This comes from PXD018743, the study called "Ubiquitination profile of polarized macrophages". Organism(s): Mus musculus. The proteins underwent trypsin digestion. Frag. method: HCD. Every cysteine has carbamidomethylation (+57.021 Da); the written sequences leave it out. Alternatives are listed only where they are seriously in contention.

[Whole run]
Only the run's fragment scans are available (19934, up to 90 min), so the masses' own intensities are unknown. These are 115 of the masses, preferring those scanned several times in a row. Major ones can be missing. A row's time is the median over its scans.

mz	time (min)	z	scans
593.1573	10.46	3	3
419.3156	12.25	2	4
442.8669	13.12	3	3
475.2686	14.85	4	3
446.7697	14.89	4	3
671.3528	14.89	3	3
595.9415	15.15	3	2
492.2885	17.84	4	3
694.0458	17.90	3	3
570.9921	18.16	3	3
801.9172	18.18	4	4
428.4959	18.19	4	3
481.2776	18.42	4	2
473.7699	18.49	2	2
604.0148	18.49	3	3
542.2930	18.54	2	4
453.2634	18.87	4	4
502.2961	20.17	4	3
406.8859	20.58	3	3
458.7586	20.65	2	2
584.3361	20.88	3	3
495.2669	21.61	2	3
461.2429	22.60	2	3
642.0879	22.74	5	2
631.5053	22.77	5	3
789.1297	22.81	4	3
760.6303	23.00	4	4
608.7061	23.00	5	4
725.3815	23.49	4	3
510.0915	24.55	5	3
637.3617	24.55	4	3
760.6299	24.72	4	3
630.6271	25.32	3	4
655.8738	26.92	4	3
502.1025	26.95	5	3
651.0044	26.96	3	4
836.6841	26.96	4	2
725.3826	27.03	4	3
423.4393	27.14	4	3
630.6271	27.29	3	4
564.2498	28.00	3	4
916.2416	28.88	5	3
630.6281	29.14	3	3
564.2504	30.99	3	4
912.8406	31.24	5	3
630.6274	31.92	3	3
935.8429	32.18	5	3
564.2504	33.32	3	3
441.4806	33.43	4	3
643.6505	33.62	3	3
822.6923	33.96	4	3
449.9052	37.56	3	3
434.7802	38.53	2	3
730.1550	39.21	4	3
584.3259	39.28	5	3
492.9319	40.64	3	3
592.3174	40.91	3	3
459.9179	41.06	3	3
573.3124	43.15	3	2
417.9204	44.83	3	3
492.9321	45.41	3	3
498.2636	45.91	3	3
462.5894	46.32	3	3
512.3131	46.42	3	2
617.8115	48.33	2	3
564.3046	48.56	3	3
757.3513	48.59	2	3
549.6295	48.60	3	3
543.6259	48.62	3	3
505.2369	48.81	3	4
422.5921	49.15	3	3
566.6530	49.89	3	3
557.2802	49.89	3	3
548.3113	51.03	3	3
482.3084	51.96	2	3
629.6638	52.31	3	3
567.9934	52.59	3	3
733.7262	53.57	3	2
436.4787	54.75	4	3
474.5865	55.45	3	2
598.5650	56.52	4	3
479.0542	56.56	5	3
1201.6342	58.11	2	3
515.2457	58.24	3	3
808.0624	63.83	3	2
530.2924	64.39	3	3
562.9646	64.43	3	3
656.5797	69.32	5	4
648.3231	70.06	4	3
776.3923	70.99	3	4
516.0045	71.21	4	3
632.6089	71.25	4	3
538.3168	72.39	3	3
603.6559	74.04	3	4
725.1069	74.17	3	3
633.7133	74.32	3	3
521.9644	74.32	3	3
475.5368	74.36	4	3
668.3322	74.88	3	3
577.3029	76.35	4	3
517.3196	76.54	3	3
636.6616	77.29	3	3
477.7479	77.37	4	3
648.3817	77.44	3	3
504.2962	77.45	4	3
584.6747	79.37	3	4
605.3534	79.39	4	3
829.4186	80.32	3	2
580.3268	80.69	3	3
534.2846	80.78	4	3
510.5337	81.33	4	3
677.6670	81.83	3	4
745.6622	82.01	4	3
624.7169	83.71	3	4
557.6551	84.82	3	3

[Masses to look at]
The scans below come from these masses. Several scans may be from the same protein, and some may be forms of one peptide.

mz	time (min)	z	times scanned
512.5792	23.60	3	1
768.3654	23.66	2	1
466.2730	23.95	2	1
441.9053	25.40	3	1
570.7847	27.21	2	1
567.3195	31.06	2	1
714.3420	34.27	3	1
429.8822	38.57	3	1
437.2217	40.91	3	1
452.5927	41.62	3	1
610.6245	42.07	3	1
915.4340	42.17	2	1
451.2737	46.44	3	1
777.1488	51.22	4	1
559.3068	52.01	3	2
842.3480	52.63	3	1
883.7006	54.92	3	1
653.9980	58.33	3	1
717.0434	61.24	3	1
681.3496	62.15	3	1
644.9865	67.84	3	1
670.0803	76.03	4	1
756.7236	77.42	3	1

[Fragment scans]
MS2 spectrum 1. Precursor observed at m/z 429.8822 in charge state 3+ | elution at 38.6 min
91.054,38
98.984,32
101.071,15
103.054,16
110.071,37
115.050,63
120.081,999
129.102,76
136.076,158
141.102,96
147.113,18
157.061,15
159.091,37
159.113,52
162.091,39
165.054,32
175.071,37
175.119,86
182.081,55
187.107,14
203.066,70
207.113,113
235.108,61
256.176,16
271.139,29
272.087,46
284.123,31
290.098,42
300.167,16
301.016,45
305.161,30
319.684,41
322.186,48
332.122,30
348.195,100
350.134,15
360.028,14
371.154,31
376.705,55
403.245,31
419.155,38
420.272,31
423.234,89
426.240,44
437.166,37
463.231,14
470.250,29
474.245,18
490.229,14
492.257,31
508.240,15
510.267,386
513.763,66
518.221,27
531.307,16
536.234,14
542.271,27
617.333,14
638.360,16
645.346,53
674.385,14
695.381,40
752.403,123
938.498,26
Sequence: FSDSVK(gg)STFR
Match confidence: 0.99
Identified fragments: 120.08 F immonium; 159.11 int SV-CO; 175.07 int SD-CO; 175.12 y1; 187.11 int SV; 203.07 int SD; 207.11 a2; 235.11 b2; 272.09 int SDS-H2O; 290.10 int SDS; 305.16 y2-NH3; 322.19 y2; 332.12 b3-H2O; 350.13 b3; 376.71 y5 2+; 419.16 b4-H2O; 423.23 y3; 426.24 y6 2+; 437.17 b4; 492.26 y4-H2O; 508.24 a5; 510.27 y4; 518.22 b5-H2O; 536.23 b5; 752.40 y5; 938.50 y7

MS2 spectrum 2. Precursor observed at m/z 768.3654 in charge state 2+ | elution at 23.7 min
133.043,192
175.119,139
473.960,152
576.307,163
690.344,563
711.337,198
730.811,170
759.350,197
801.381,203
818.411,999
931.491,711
Sequence: SDCK(gg)IQNGTSGVR
Match confidence: 0.90
Identified fragments: 133.04 C(cam) immonium; 175.12 y1; 576.31 y6; 690.34 y7; 759.35 prec-H2O 2+; 801.38 y8-NH3; 818.41 y8; 931.49 y9

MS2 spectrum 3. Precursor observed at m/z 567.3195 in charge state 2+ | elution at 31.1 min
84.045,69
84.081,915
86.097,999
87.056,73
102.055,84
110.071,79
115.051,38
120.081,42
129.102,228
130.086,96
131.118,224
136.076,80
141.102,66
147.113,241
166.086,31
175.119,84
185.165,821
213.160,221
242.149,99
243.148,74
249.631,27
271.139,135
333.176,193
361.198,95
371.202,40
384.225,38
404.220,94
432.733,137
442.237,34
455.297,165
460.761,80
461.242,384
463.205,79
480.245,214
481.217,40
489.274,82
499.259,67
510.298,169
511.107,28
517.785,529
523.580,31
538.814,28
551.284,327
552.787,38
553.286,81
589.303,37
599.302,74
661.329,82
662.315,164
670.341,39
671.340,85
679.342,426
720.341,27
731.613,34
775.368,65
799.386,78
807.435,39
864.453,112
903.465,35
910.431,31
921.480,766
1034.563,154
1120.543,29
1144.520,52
Sequence: VLK(gg)QAFGEK
Match confidence: 0.99
Identified fragments: 84.05 E-H2O immonium; 84.08 K-NH3 immonium; 86.10 L/I immonium; 102.06 E immonium; 120.08 F immonium; 129.10 y1-H2O; 130.09 y1-NH3; 147.11 y1; 185.17 a2; 213.16 b2; 333.18 y3; 371.20 int K(gg)Q; 442.24 int K(gg)QA; 455.30 b3; 461.24 y7 2+; 480.25 y4; 517.79 y8 2+; 551.28 y5; 661.33 y6-H2O; 662.32 y6-NH3; 679.34 y6; 903.47 y7-H2O; 921.48 y7; 1034.56 y8

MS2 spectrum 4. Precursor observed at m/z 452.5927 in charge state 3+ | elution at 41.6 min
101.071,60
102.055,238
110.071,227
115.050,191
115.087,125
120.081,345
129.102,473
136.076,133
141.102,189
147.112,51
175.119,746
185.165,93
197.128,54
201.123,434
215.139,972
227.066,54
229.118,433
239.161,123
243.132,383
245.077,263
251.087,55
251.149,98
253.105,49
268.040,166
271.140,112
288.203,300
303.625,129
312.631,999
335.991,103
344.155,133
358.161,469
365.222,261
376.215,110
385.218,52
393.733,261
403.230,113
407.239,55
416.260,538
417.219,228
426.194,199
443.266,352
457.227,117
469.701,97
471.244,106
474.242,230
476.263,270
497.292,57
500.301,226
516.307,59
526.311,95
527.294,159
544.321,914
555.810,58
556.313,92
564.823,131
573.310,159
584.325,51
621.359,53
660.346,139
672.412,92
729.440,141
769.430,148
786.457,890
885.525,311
Sequence: LEDLVK(gg)QQIR
Match confidence: 0.99
Identified fragments: 101.07 Q immonium; 102.06 E immonium; 175.12 y1; 201.12 int DL-CO; 215.14 a2; 227.07 int ED-H2O; 229.12 int DL; 243.13 b2; 245.08 int ED; 288.20 y2; 358.16 b3; 385.22 y5-NH3 2+; 393.73 y5 2+; 416.26 y3; 443.27 y6 2+; 457.23 int EDLV; 471.24 b4; 526.31 y4-H2O; 527.29 y4-NH3; 544.32 y4; 769.43 y5-NH3; 786.46 y5; 885.53 y6

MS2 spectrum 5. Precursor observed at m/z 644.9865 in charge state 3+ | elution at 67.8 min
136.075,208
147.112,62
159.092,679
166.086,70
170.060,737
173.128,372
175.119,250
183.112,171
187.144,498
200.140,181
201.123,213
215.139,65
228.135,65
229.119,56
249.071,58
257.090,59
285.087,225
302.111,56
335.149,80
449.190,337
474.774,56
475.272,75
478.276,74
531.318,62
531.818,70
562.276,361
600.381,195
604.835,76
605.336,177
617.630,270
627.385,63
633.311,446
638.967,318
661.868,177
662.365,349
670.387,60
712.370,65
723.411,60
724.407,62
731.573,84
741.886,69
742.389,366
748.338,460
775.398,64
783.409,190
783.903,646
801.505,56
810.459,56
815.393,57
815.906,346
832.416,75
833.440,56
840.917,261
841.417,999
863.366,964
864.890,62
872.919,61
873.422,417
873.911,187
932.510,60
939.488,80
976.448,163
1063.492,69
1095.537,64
Sequence: QVK(gg)SLAESIDDALNCR
Match confidence: 0.99
Identified fragments: 175.12 y1; 200.14 a2; 228.14 b2; 335.15 y2; 449.19 y3; 562.28 y4; 633.31 y5; 670.39 b5; 723.41 b6-H2O; 748.34 y6; 863.37 y7; 939.49 b8-H2O; 976.45 y8; 1063.49 y9

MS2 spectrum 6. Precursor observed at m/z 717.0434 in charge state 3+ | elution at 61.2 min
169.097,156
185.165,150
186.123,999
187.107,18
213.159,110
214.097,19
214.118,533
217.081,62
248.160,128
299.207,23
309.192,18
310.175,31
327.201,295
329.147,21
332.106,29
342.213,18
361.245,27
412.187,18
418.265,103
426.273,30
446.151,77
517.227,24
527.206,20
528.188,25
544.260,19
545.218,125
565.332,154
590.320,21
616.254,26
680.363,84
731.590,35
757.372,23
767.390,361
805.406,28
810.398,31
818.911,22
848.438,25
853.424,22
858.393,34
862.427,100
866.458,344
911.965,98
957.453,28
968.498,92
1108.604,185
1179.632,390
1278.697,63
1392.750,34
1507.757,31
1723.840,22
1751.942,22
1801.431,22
Sequence: NVLVSEDNVAK(gg)VSDFGLTK
Match confidence: 0.99
Identified fragments: 169.10 int VS-H2O; 185.17 int VL-CO; 186.12 a2; 187.11 int VS; 213.16 int VL; 214.12 b2; 217.08 int SE; 248.16 y2; 299.21 a3; 309.19 b3-H2O; 310.18 b3-NH3; 327.20 b3; 329.15 int DNV; 332.11 int SED; 342.21 int K(gg)V; 361.25 y3; 418.27 y4; 426.27 b4; 446.15 int SEDN; 565.33 y5; 590.32 y10 2+; 680.36 y6; 757.37 b7; 767.39 y7; 810.40 y14-NH3 2+; 818.91 y14 2+; 848.44 y8-H2O; 853.42 y15-H2O 2+; 862.43 y15 2+; 866.46 y8; 911.97 y16 2+; 968.50 y17 2+; 1108.60 y9; 1179.63 y10; 1278.70 y11; 1392.75 y12; 1507.76 y13; 1723.84 y15

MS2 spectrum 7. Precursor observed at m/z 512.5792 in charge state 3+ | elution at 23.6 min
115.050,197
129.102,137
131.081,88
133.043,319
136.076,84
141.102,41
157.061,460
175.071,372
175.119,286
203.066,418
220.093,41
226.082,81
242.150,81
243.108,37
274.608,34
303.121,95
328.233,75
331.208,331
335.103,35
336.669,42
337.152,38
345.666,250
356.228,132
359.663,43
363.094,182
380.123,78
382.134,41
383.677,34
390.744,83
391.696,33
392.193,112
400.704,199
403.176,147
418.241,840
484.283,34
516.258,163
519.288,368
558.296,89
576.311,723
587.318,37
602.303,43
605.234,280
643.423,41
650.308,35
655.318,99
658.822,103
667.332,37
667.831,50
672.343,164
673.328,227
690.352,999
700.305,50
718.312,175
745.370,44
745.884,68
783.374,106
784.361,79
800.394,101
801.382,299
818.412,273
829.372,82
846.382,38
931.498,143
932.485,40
The same neutral mass as scan 2, in a different charge state and at about the same time. The peaks in common include that scan's y1, y6, y7, y8 and y9.
Sequence: SDCK(gg)IQNGTSGVR
Match confidence: 0.99
Identified fragments: 133.04 C(cam) immonium; 175.07 a2; 175.12 y1; 203.07 b2; 242.15 int IQ; 243.11 int QN; 303.12 b4 2+; 328.23 int K(gg)I-CO; 331.21 y3; 335.10 a3; 356.23 int K(gg)I; 359.66 b5 2+; 363.09 b3; 400.70 y8-H2O 2+; 403.18 int CK(gg); 418.24 y4; 516.26 int CK(gg)I; 519.29 y5; 558.30 y6-H2O; 576.31 y6; 587.32 y10 2+; 605.23 b4; 658.82 y11-NH3 2+; 667.33 y11 2+; 667.83 y11 2+ M+1; 672.34 y7-H2O; 673.33 y7-NH3; 690.35 y7; 700.31 b5-H2O; 718.31 b5; 800.39 y8-H2O; 801.38 y8-NH3; 818.41 y8; 846.38 b6; 931.50 y9

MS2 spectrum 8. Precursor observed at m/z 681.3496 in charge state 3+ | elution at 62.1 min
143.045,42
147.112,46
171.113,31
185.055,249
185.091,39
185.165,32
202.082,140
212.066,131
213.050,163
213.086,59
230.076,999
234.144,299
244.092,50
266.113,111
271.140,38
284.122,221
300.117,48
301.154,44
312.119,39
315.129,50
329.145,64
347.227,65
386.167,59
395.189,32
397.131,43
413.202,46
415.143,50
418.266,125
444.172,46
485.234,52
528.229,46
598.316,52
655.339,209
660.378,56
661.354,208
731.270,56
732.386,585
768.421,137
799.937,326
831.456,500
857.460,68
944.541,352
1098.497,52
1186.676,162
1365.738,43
Sequence: DNVDPDSLK(gg)IVANEAISK
Match confidence: 0.99
Identified fragments: 147.11 y1; 171.11 int VA; 185.09 int DP-CO; 202.08 a2; 212.07 b2-H2O; 213.05 b2-NH3; 213.09 int DP; 230.08 b2; 234.14 y2; 244.09 int NE; 300.12 int PDS; 301.15 a3; 312.12 b3-NH3; 315.13 int ANE; 329.15 b3; 347.23 y3; 386.17 int ANEA; 413.20 int PDSL; 415.14 int DPDS; 418.27 y4; 444.17 b4; 655.34 int PDSLK(gg); 661.35 y6; 732.39 y7; 768.42 int PDSLK(gg)I; 799.94 y14 2+; 831.46 y8; 857.46 y15 2+; 944.54 y9; 1098.50 b9; 1186.68 y10

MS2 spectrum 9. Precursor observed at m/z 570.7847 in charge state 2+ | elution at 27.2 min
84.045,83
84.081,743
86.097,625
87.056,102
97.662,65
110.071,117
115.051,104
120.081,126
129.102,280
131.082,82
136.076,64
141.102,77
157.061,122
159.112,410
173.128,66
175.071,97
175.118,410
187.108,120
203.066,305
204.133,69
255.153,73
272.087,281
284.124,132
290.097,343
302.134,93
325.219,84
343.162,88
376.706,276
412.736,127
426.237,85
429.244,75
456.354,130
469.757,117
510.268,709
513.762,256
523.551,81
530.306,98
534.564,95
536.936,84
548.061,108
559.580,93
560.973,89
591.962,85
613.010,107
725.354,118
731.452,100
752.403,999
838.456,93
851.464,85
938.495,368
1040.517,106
Compared with scan 1, the neutral mass is about 147.07 Da lighter. The peaks in common include scan 1's y1, y4, y5, y5 2+, y6 2+ and y7. Moved by the same mass: scan 1's b3 to 203.07 (b2 here), b4 to 290.10 (b3 here).
Sequence: SDSVK(gg)STFR
Match confidence: 0.99
Identified fragments: 120.08 F immonium; 159.11 int SV-CO; 175.07 a2; 175.12 y1; 187.11 int SV; 203.07 b2; 272.09 b3-H2O; 284.12 int DSV-H2O; 290.10 b3; 302.13 int DSV; 376.71 y5 2+; 426.24 y6 2+; 429.24 int SVK(gg); 469.76 y7 2+; 510.27 y4; 752.40 y5; 851.46 y6; 938.50 y7

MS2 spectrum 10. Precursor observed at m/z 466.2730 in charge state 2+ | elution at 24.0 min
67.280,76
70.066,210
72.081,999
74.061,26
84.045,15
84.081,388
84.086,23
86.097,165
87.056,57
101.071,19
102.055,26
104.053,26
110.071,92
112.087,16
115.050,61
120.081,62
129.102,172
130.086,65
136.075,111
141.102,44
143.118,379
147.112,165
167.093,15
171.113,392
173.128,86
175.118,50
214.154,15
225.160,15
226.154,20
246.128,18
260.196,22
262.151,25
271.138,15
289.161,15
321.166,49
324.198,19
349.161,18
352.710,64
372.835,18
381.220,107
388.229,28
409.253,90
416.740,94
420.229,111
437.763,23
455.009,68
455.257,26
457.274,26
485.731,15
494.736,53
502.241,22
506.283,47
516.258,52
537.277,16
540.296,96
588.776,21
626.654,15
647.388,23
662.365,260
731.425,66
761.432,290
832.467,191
Sequence: VAVK(gg)CIK
Match confidence: 0.95
Other contenders: VAVK(gg)CLK (0.05)
Identified fragments (first sequence): 72.08 V immonium; 84.08 K-NH3 immonium; 86.10 L/I immonium; 129.10 y1-H2O; 130.09 y1-NH3; 143.12 a2; 147.11 y1; 171.11 b2; 260.20 y2; 381.22 y5 2+; 416.74 y6 2+; 420.23 y3; 502.24 int VK(gg)C; 516.26 int K(gg)CI; 662.37 y4; 761.43 y5; 832.47 y6

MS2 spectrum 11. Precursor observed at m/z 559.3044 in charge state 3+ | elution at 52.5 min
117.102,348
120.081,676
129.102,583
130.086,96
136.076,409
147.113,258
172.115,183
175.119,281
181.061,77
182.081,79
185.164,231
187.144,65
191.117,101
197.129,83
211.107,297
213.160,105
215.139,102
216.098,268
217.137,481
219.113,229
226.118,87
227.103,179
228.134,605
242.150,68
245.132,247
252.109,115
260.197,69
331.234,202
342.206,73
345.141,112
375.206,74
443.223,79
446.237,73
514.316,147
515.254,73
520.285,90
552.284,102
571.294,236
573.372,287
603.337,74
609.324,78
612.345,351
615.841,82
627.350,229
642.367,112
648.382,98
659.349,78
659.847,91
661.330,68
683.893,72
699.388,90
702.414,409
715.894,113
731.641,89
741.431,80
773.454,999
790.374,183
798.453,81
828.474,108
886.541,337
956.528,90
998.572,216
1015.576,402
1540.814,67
Sequence: VQFASQEIAEK(gg)ALK
Match confidence: 0.99
Identified fragments: 120.08 F immonium; 129.10 y1-H2O; 130.09 y1-NH3; 147.11 y1; 191.12 int FA-CO; 211.11 b2-NH3; 216.10 int SQ; 219.11 int FA; 228.13 b2; 260.20 y2; 331.23 y3; 345.14 int SQE; 375.21 b3; 443.22 int AEK(gg); 446.24 b4; 573.37 y4; 615.84 y10 2+; 661.33 b6; 702.41 y5; 773.45 y6; 790.37 b7; 886.54 y7; 1015.58 y8

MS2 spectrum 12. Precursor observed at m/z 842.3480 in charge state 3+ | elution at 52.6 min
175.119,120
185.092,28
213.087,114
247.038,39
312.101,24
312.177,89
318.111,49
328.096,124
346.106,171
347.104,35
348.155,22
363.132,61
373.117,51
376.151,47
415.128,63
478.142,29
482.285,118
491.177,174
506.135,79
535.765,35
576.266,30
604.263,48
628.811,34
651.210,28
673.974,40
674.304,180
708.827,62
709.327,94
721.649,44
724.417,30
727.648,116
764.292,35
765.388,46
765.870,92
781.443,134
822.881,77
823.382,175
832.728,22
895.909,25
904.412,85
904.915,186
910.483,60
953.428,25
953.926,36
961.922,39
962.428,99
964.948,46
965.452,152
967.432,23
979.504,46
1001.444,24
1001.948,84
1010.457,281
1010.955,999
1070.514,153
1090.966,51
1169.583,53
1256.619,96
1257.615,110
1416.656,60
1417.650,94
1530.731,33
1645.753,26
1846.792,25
Sequence: unassigned

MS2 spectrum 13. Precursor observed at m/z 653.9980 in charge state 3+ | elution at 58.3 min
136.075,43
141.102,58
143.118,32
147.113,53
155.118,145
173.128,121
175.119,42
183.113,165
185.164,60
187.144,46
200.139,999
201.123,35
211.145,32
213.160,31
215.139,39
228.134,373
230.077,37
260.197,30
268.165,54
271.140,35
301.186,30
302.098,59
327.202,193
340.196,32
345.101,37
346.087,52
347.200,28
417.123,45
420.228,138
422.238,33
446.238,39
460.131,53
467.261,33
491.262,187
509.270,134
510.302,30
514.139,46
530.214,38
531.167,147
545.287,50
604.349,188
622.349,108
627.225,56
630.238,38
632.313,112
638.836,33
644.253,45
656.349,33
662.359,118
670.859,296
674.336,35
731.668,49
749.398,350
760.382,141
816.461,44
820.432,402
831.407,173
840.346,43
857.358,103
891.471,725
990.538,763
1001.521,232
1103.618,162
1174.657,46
Sequence: NLVNDDDAIVAASK(gg)CLK
Match confidence: 0.99
Identified fragments: 147.11 y1; 185.16 int LV-CO; 200.14 a2; 213.16 int LV; 228.13 b2; 230.08 int ND; 260.20 y2; 302.10 int DDA; 327.20 b3; 345.10 int NDD; 346.09 int DDD; 417.12 int DDDA; 420.23 y3; 446.24 y7 2+; 460.13 int NDDD; 662.36 y4; 749.40 y5; 760.38 y13 2+; 820.43 y6; 857.36 b8; 891.47 y7; 990.54 y8; 1103.62 y9; 1174.66 y10

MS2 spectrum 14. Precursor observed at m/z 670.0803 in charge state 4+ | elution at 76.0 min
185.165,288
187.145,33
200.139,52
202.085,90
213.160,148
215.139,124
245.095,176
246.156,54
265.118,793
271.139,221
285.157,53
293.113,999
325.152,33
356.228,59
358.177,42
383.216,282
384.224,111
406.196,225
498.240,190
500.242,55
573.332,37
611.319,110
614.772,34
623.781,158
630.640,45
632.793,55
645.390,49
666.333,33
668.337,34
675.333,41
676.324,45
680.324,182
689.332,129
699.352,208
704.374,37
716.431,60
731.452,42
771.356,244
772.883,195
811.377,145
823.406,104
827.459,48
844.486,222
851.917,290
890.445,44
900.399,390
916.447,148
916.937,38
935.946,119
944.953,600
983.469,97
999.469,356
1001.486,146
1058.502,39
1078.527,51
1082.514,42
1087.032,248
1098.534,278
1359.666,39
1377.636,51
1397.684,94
Sequence: YEIVGNLGEGTFGK(gg)VVECLDHAR
Match confidence: 0.99
Identified fragments: 185.17 int IV-CO; 213.16 int IV; 246.16 y2; 265.12 a2; 271.14 int VGN; 285.16 int GNL; 293.11 b2; 383.22 y3; 384.22 int IVGN; 406.20 b3; 498.24 y4; 500.24 y8 2+; 611.32 y5; 676.32 b6; 699.35 y11 2+; 771.36 y6; 772.88 y12 2+; 811.38 b21 3+; 823.41 y13 2+; 851.92 y14 2+; 900.40 y7; 916.45 y15 2+; 935.95 y16-H2O 2+; 944.95 y16 2+; 999.47 y8; 1001.49 y17 2+; 1058.50 y18 2+; 1078.53 y19-NH3 2+; 1087.03 y19 2+; 1098.53 y9; 1397.68 y11

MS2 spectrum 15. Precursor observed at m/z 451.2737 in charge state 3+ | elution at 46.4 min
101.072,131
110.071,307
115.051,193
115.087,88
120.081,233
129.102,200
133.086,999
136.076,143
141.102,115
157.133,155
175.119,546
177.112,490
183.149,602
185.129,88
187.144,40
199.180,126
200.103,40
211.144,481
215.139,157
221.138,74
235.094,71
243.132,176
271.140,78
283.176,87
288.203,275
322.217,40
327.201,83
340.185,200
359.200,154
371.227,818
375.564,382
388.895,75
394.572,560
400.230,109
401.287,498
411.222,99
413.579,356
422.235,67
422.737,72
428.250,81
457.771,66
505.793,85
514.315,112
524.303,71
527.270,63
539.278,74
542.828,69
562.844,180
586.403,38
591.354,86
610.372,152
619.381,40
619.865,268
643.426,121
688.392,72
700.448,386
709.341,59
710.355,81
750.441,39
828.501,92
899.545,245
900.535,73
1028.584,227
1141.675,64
Sequence: LPLEAQGK(gg)LIR
Match confidence: 0.99
Identified fragments: 101.07 Q immonium; 175.12 y1; 183.15 a2; 211.14 b2; 288.20 y2; 322.22 y4 2+; 340.19 int PLE; 401.29 y3; 411.22 int PLEA; 413.58 y10 3+; 505.79 y8-H2O 2+; 524.30 b5; 619.87 y10 2+; 643.43 y4; 700.45 y5; 828.50 y6; 899.55 y7; 1028.58 y8; 1141.68 y9

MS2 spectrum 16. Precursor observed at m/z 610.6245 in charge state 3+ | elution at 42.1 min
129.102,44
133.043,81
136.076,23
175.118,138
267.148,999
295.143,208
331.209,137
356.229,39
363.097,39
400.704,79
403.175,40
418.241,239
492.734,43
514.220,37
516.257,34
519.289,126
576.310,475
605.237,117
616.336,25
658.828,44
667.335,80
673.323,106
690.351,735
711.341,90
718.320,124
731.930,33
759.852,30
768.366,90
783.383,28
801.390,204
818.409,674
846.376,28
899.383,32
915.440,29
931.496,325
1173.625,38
Compared with scan 2, the neutral mass is about 294.14 Da heavier. Shared peaks include that scan's y1, y6, y7, y8 and y9.
Sequence: FFSDCK(gg)IQNGTSGVR
Match confidence: 0.99
Identified fragments: 133.04 C(cam) immonium; 175.12 y1; 267.15 a2; 295.14 b2; 331.21 y3; 356.23 int K(gg)I; 363.10 int SDC; 400.70 y8-H2O 2+; 403.18 int CK(gg); 418.24 y4; 516.26 int CK(gg)I; 519.29 y5; 576.31 y6; 605.24 int SDCK(gg); 658.83 y11-NH3 2+; 667.34 y11 2+; 673.32 y7-NH3; 690.35 y7; 759.85 y13-NH3 2+; 768.37 y13 2+; 801.39 y8-NH3; 818.41 y8; 931.50 y9; 1173.63 y10

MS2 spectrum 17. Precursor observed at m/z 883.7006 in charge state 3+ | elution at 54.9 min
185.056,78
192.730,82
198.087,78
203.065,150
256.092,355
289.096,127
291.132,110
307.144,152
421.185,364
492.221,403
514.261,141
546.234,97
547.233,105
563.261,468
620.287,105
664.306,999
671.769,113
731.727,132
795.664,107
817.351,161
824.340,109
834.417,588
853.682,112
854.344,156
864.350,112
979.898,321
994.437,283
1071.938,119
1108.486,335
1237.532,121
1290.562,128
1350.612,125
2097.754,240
Sequence: no peptide assigned

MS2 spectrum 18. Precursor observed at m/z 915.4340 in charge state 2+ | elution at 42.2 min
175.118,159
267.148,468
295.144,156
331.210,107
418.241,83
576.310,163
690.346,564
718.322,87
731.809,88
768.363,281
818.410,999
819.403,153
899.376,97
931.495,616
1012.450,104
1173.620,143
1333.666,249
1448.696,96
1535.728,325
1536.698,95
The same neutral mass as scan 16, at another charge and at about the same time. Recurring here: scan 16's y3, y4, y6, y7, y8, y9, y10 and y13 2+.
Sequence: FFSDCK(gg)IQNGTSGVR
Match confidence: 0.99
Identified fragments: 175.12 y1; 267.15 a2; 295.14 b2; 331.21 y3; 418.24 y4; 576.31 y6; 690.35 y7; 768.36 y13 2+; 818.41 y8; 899.38 b6; 931.50 y9; 1012.45 b7; 1173.62 y10; 1333.67 y11; 1448.70 y12; 1535.73 y13

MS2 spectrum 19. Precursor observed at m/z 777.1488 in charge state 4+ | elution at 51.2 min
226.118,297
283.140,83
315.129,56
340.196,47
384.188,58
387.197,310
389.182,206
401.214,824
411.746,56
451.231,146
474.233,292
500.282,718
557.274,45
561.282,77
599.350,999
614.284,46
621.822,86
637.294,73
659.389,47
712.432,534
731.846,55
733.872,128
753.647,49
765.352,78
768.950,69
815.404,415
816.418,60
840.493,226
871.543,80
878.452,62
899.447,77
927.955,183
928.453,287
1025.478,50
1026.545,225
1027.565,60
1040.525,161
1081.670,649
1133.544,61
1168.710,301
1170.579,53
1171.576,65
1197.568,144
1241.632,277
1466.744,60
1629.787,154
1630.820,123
Sequence: LYHQSK(gg)GLEAPQYPAGPQGEQLVVPER
Match confidence: 0.99
Identified fragments: 226.12 int PQ; 283.14 int GPQ; 315.13 int QGE; 384.19 y3-NH3; 387.20 int SK(gg)G; 389.18 int PQY; 401.21 y3; 411.75 y7-H2O 2+; 451.23 int PAGPQ; 500.28 y4; 557.27 int PQYPA; 599.35 y5; 712.43 y6; 733.87 b12 2+; 815.40 b13 2+; 840.49 y7; 899.45 b15 2+; 927.96 b16 2+; 928.45 b7; 1026.55 y9; 1040.53 b18 2+; 1133.54 b20 2+; 1170.58 b9; 1171.58 b9 M+1; 1197.57 b21 2+; 1241.63 b10; 1466.74 b12; 1629.79 b13

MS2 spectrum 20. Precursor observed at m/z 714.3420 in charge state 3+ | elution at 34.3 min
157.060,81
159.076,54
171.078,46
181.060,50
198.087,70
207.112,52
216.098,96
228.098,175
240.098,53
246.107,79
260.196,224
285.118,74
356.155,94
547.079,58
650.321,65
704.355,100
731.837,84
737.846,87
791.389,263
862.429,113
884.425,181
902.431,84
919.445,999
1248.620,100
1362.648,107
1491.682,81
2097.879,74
Sequence: GASSAYLENSK(gg)GASNNSEIK
Match confidence: 0.99
Identified fragments: 159.08 int AS; 198.09 b3-H2O; 216.10 b3; 228.10 int ASS-H2O; 246.11 int ASS; 260.20 y2; 285.12 b4-H2O; 356.16 b5-H2O; 650.32 b7; 704.36 y6; 737.85 y13-NH3 2+; 791.39 y7; 862.43 y8; 884.43 y15 2+; 902.43 y9-NH3; 919.45 y9; 1248.62 y11; 1362.65 y12; 1491.68 y13

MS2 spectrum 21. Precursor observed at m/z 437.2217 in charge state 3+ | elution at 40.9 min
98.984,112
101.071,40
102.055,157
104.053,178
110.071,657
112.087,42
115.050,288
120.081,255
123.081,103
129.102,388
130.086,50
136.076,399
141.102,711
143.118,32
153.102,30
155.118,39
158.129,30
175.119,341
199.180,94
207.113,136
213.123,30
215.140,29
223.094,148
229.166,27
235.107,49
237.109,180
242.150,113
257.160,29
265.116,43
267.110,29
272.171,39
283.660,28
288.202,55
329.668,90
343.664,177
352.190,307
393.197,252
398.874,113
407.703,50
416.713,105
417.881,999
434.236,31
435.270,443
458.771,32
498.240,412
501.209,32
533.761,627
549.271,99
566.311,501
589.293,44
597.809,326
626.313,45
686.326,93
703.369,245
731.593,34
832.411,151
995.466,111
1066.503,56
Sequence: K(gg)AYEHMFLR with an M+1 precursor
Match confidence: 0.99
Identified fragments: 102.06 E immonium; 104.05 M immonium; 110.07 H immonium; 112.09 R-NH3 immonium; 120.08 F immonium; 136.08 Y immonium; 175.12 y1; 207.11 int AY-CO; 235.11 int AY; 267.11 int EH; 283.66 y4 2+; 288.20 y2; 352.19 y5 2+; 407.70 y6-H2O 2+; 416.71 y6 2+; 435.27 y3; 498.24 y7 2+; 501.21 int AYEH; 533.76 y8 2+; 566.31 y4; 703.37 y5; 832.41 y6; 995.47 y7; 1066.50 y8

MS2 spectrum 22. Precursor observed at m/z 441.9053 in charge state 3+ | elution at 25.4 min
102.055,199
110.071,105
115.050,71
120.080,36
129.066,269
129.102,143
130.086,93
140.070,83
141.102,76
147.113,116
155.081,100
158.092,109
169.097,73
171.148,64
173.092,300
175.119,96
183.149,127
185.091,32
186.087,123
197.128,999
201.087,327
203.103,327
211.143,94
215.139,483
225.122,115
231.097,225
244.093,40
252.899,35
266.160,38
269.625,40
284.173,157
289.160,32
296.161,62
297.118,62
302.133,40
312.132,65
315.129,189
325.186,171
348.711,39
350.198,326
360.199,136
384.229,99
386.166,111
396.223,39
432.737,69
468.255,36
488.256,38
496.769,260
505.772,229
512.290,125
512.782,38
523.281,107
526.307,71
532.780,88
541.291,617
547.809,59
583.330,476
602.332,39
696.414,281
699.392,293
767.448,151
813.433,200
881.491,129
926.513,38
Sequence: EIAENALGK(gg)HK
Match confidence: 0.99
Identified fragments: 102.06 a1; 110.07 H immonium; 129.10 y1-H2O; 130.09 y1-NH3; 147.11 y1; 215.14 a2; 225.12 b2-H2O; 266.16 y2-H2O; 284.17 y2; 296.16 b3-H2O; 297.12 int AEN-H2O; 315.13 int AEN; 348.71 y5 2+; 384.23 y6 2+; 386.17 int AENA; 432.74 y7-NH3 2+; 496.77 y8-H2O 2+; 505.77 y8 2+; 526.31 y3; 532.78 y9-NH3 2+; 541.29 y9 2+; 583.33 y4; 696.41 y5; 767.45 y6; 881.49 y7

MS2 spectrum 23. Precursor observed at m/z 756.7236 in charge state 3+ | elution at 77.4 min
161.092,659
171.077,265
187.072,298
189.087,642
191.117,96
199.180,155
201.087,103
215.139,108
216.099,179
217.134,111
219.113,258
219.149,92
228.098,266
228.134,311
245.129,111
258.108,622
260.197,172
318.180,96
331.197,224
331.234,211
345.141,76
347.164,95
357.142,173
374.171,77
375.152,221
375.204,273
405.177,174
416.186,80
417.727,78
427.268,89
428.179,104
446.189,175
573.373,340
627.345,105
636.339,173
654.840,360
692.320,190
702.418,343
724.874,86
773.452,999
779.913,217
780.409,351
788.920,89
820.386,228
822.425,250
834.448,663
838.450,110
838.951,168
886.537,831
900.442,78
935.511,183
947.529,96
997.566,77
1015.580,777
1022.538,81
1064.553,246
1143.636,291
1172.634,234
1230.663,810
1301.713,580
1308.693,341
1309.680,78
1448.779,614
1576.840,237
Against scan 11, this peptide measures about 592.26 Da heavier. The peaks in common include scan 11's y2, y3, y4, y5, y6, y7 and y8. Moved by the same mass: scan 11's b2 to 820.39 (b8 here).
Sequence: STGEAFVQFASQEIAEK(gg)ALK
Match confidence: 0.99
Identified fragments: 161.09 a2; 171.08 b2-H2O; 187.07 int GE; 189.09 b2; 191.12 int AF-CO; 201.09 int EA; 216.10 int SQ; 219.11 int AF; 228.10 b3-H2O; 228.13 int VQ; 258.11 int QE; 260.20 y2; 318.18 int AFV; 331.23 y3; 345.14 int SQE; 357.14 b4-H2O; 375.15 b4; 375.20 int FVQ; 405.18 int GEAF; 427.27 int K(gg)AL; 428.18 b5-H2O; 446.19 b5; 573.37 y4; 692.32 b7; 702.42 y5; 773.45 y6; 779.91 y13-H2O 2+; 780.41 y13-NH3 2+; 788.92 y13 2+; 820.39 b8; 838.45 y14 2+; 838.95 y14 2+ M+1; 886.54 y7; 997.57 y8-H2O; 1015.58 y8; 1143.64 y9; 1230.66 y10; 1301.71 y11; 1448.78 y12; 1576.84 y13

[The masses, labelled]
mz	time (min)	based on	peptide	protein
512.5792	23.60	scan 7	SDCK(gg)IQNGTSGVR	Hnrnph2
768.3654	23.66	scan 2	SDCK(gg)IQNGTSGVR	Hnrnph2
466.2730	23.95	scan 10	VAVK(gg)CIK	Csk (or a close relative)
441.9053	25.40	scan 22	EIAENALGK(gg)HK	a variant or close relative of Hnrnph2
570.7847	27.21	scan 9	SDSVK(gg)STFR	Ccpg1
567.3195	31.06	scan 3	VLK(gg)QAFGEK	Sdcbp
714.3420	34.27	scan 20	GASSAYLENSK(gg)GASNNSEIK	Ube3a
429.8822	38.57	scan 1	FSDSVK(gg)STFR	Ccpg1
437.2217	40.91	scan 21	K(gg)AYEHMFLR with an M+1 precursor	Slfn9
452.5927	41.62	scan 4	LEDLVK(gg)QQIR	Slfn9
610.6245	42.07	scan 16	FFSDCK(gg)IQNGTSGVR	Hnrnph2
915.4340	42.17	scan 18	FFSDCK(gg)IQNGTSGVR	Hnrnph2
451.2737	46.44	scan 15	LPLEAQGK(gg)LIR	Ube3a
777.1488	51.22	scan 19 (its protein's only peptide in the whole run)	LYHQSK(gg)GLEAPQYPAGPQGEQLVVPER	Spsb2 (rests on one peptide)
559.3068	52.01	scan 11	VQFASQEIAEK(gg)ALK	Hnrnph2 (or a close relative)
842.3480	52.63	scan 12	not assigned	-
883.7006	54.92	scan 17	not assigned	-
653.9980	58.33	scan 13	NLVNDDDAIVAASK(gg)CLK	Ube3a
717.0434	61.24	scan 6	NVLVSEDNVAK(gg)VSDFGLTK	Csk
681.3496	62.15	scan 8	DNVDPDSLK(gg)IVANEAISK	Slfn9
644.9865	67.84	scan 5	QVK(gg)SLAESIDDALNCR	Iqsec1
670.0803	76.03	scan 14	YEIVGNLGEGTFGK(gg)VVECLDHAR	Clk3
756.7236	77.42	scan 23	STGEAFVQFASQEIAEK(gg)ALK	Hnrnph2 (or a close relative)

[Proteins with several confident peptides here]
- Scans 1 and 9: 2 peptides of Cell cycle progression protein 1 (Ccpg1, Q640L3). These scans cover residues 524-533 of its 753 residues.
- Scans 2, 7, 11, 16, 18, 22 and 23: 5 peptides of Heterogeneous nuclear ribonucleoprotein H2 (Hnrnph2, P70333) or of its close relatives.
- Scans 4, 8 and 21: 3 peptides of Schlafen family member 9 (Slfn9, B1ARD6). These scans cover residues 258-275, 423-432 and 821-829 of its 910 residues.
- Scans 6 and 10: 2 peptides of Tyrosine-protein kinase CSK (Csk, P41241). These scans cover residues 219-225 and 319-337 of its 450 residues. 1 of the peptides could also come from a close relative.
- Scans 13, 15 and 20: 3 peptides of Ubiquitin-protein ligase E3A (Ube3a, O08759). These scans cover residues 89-108, 311-321 and 355-371 of its 870 residues.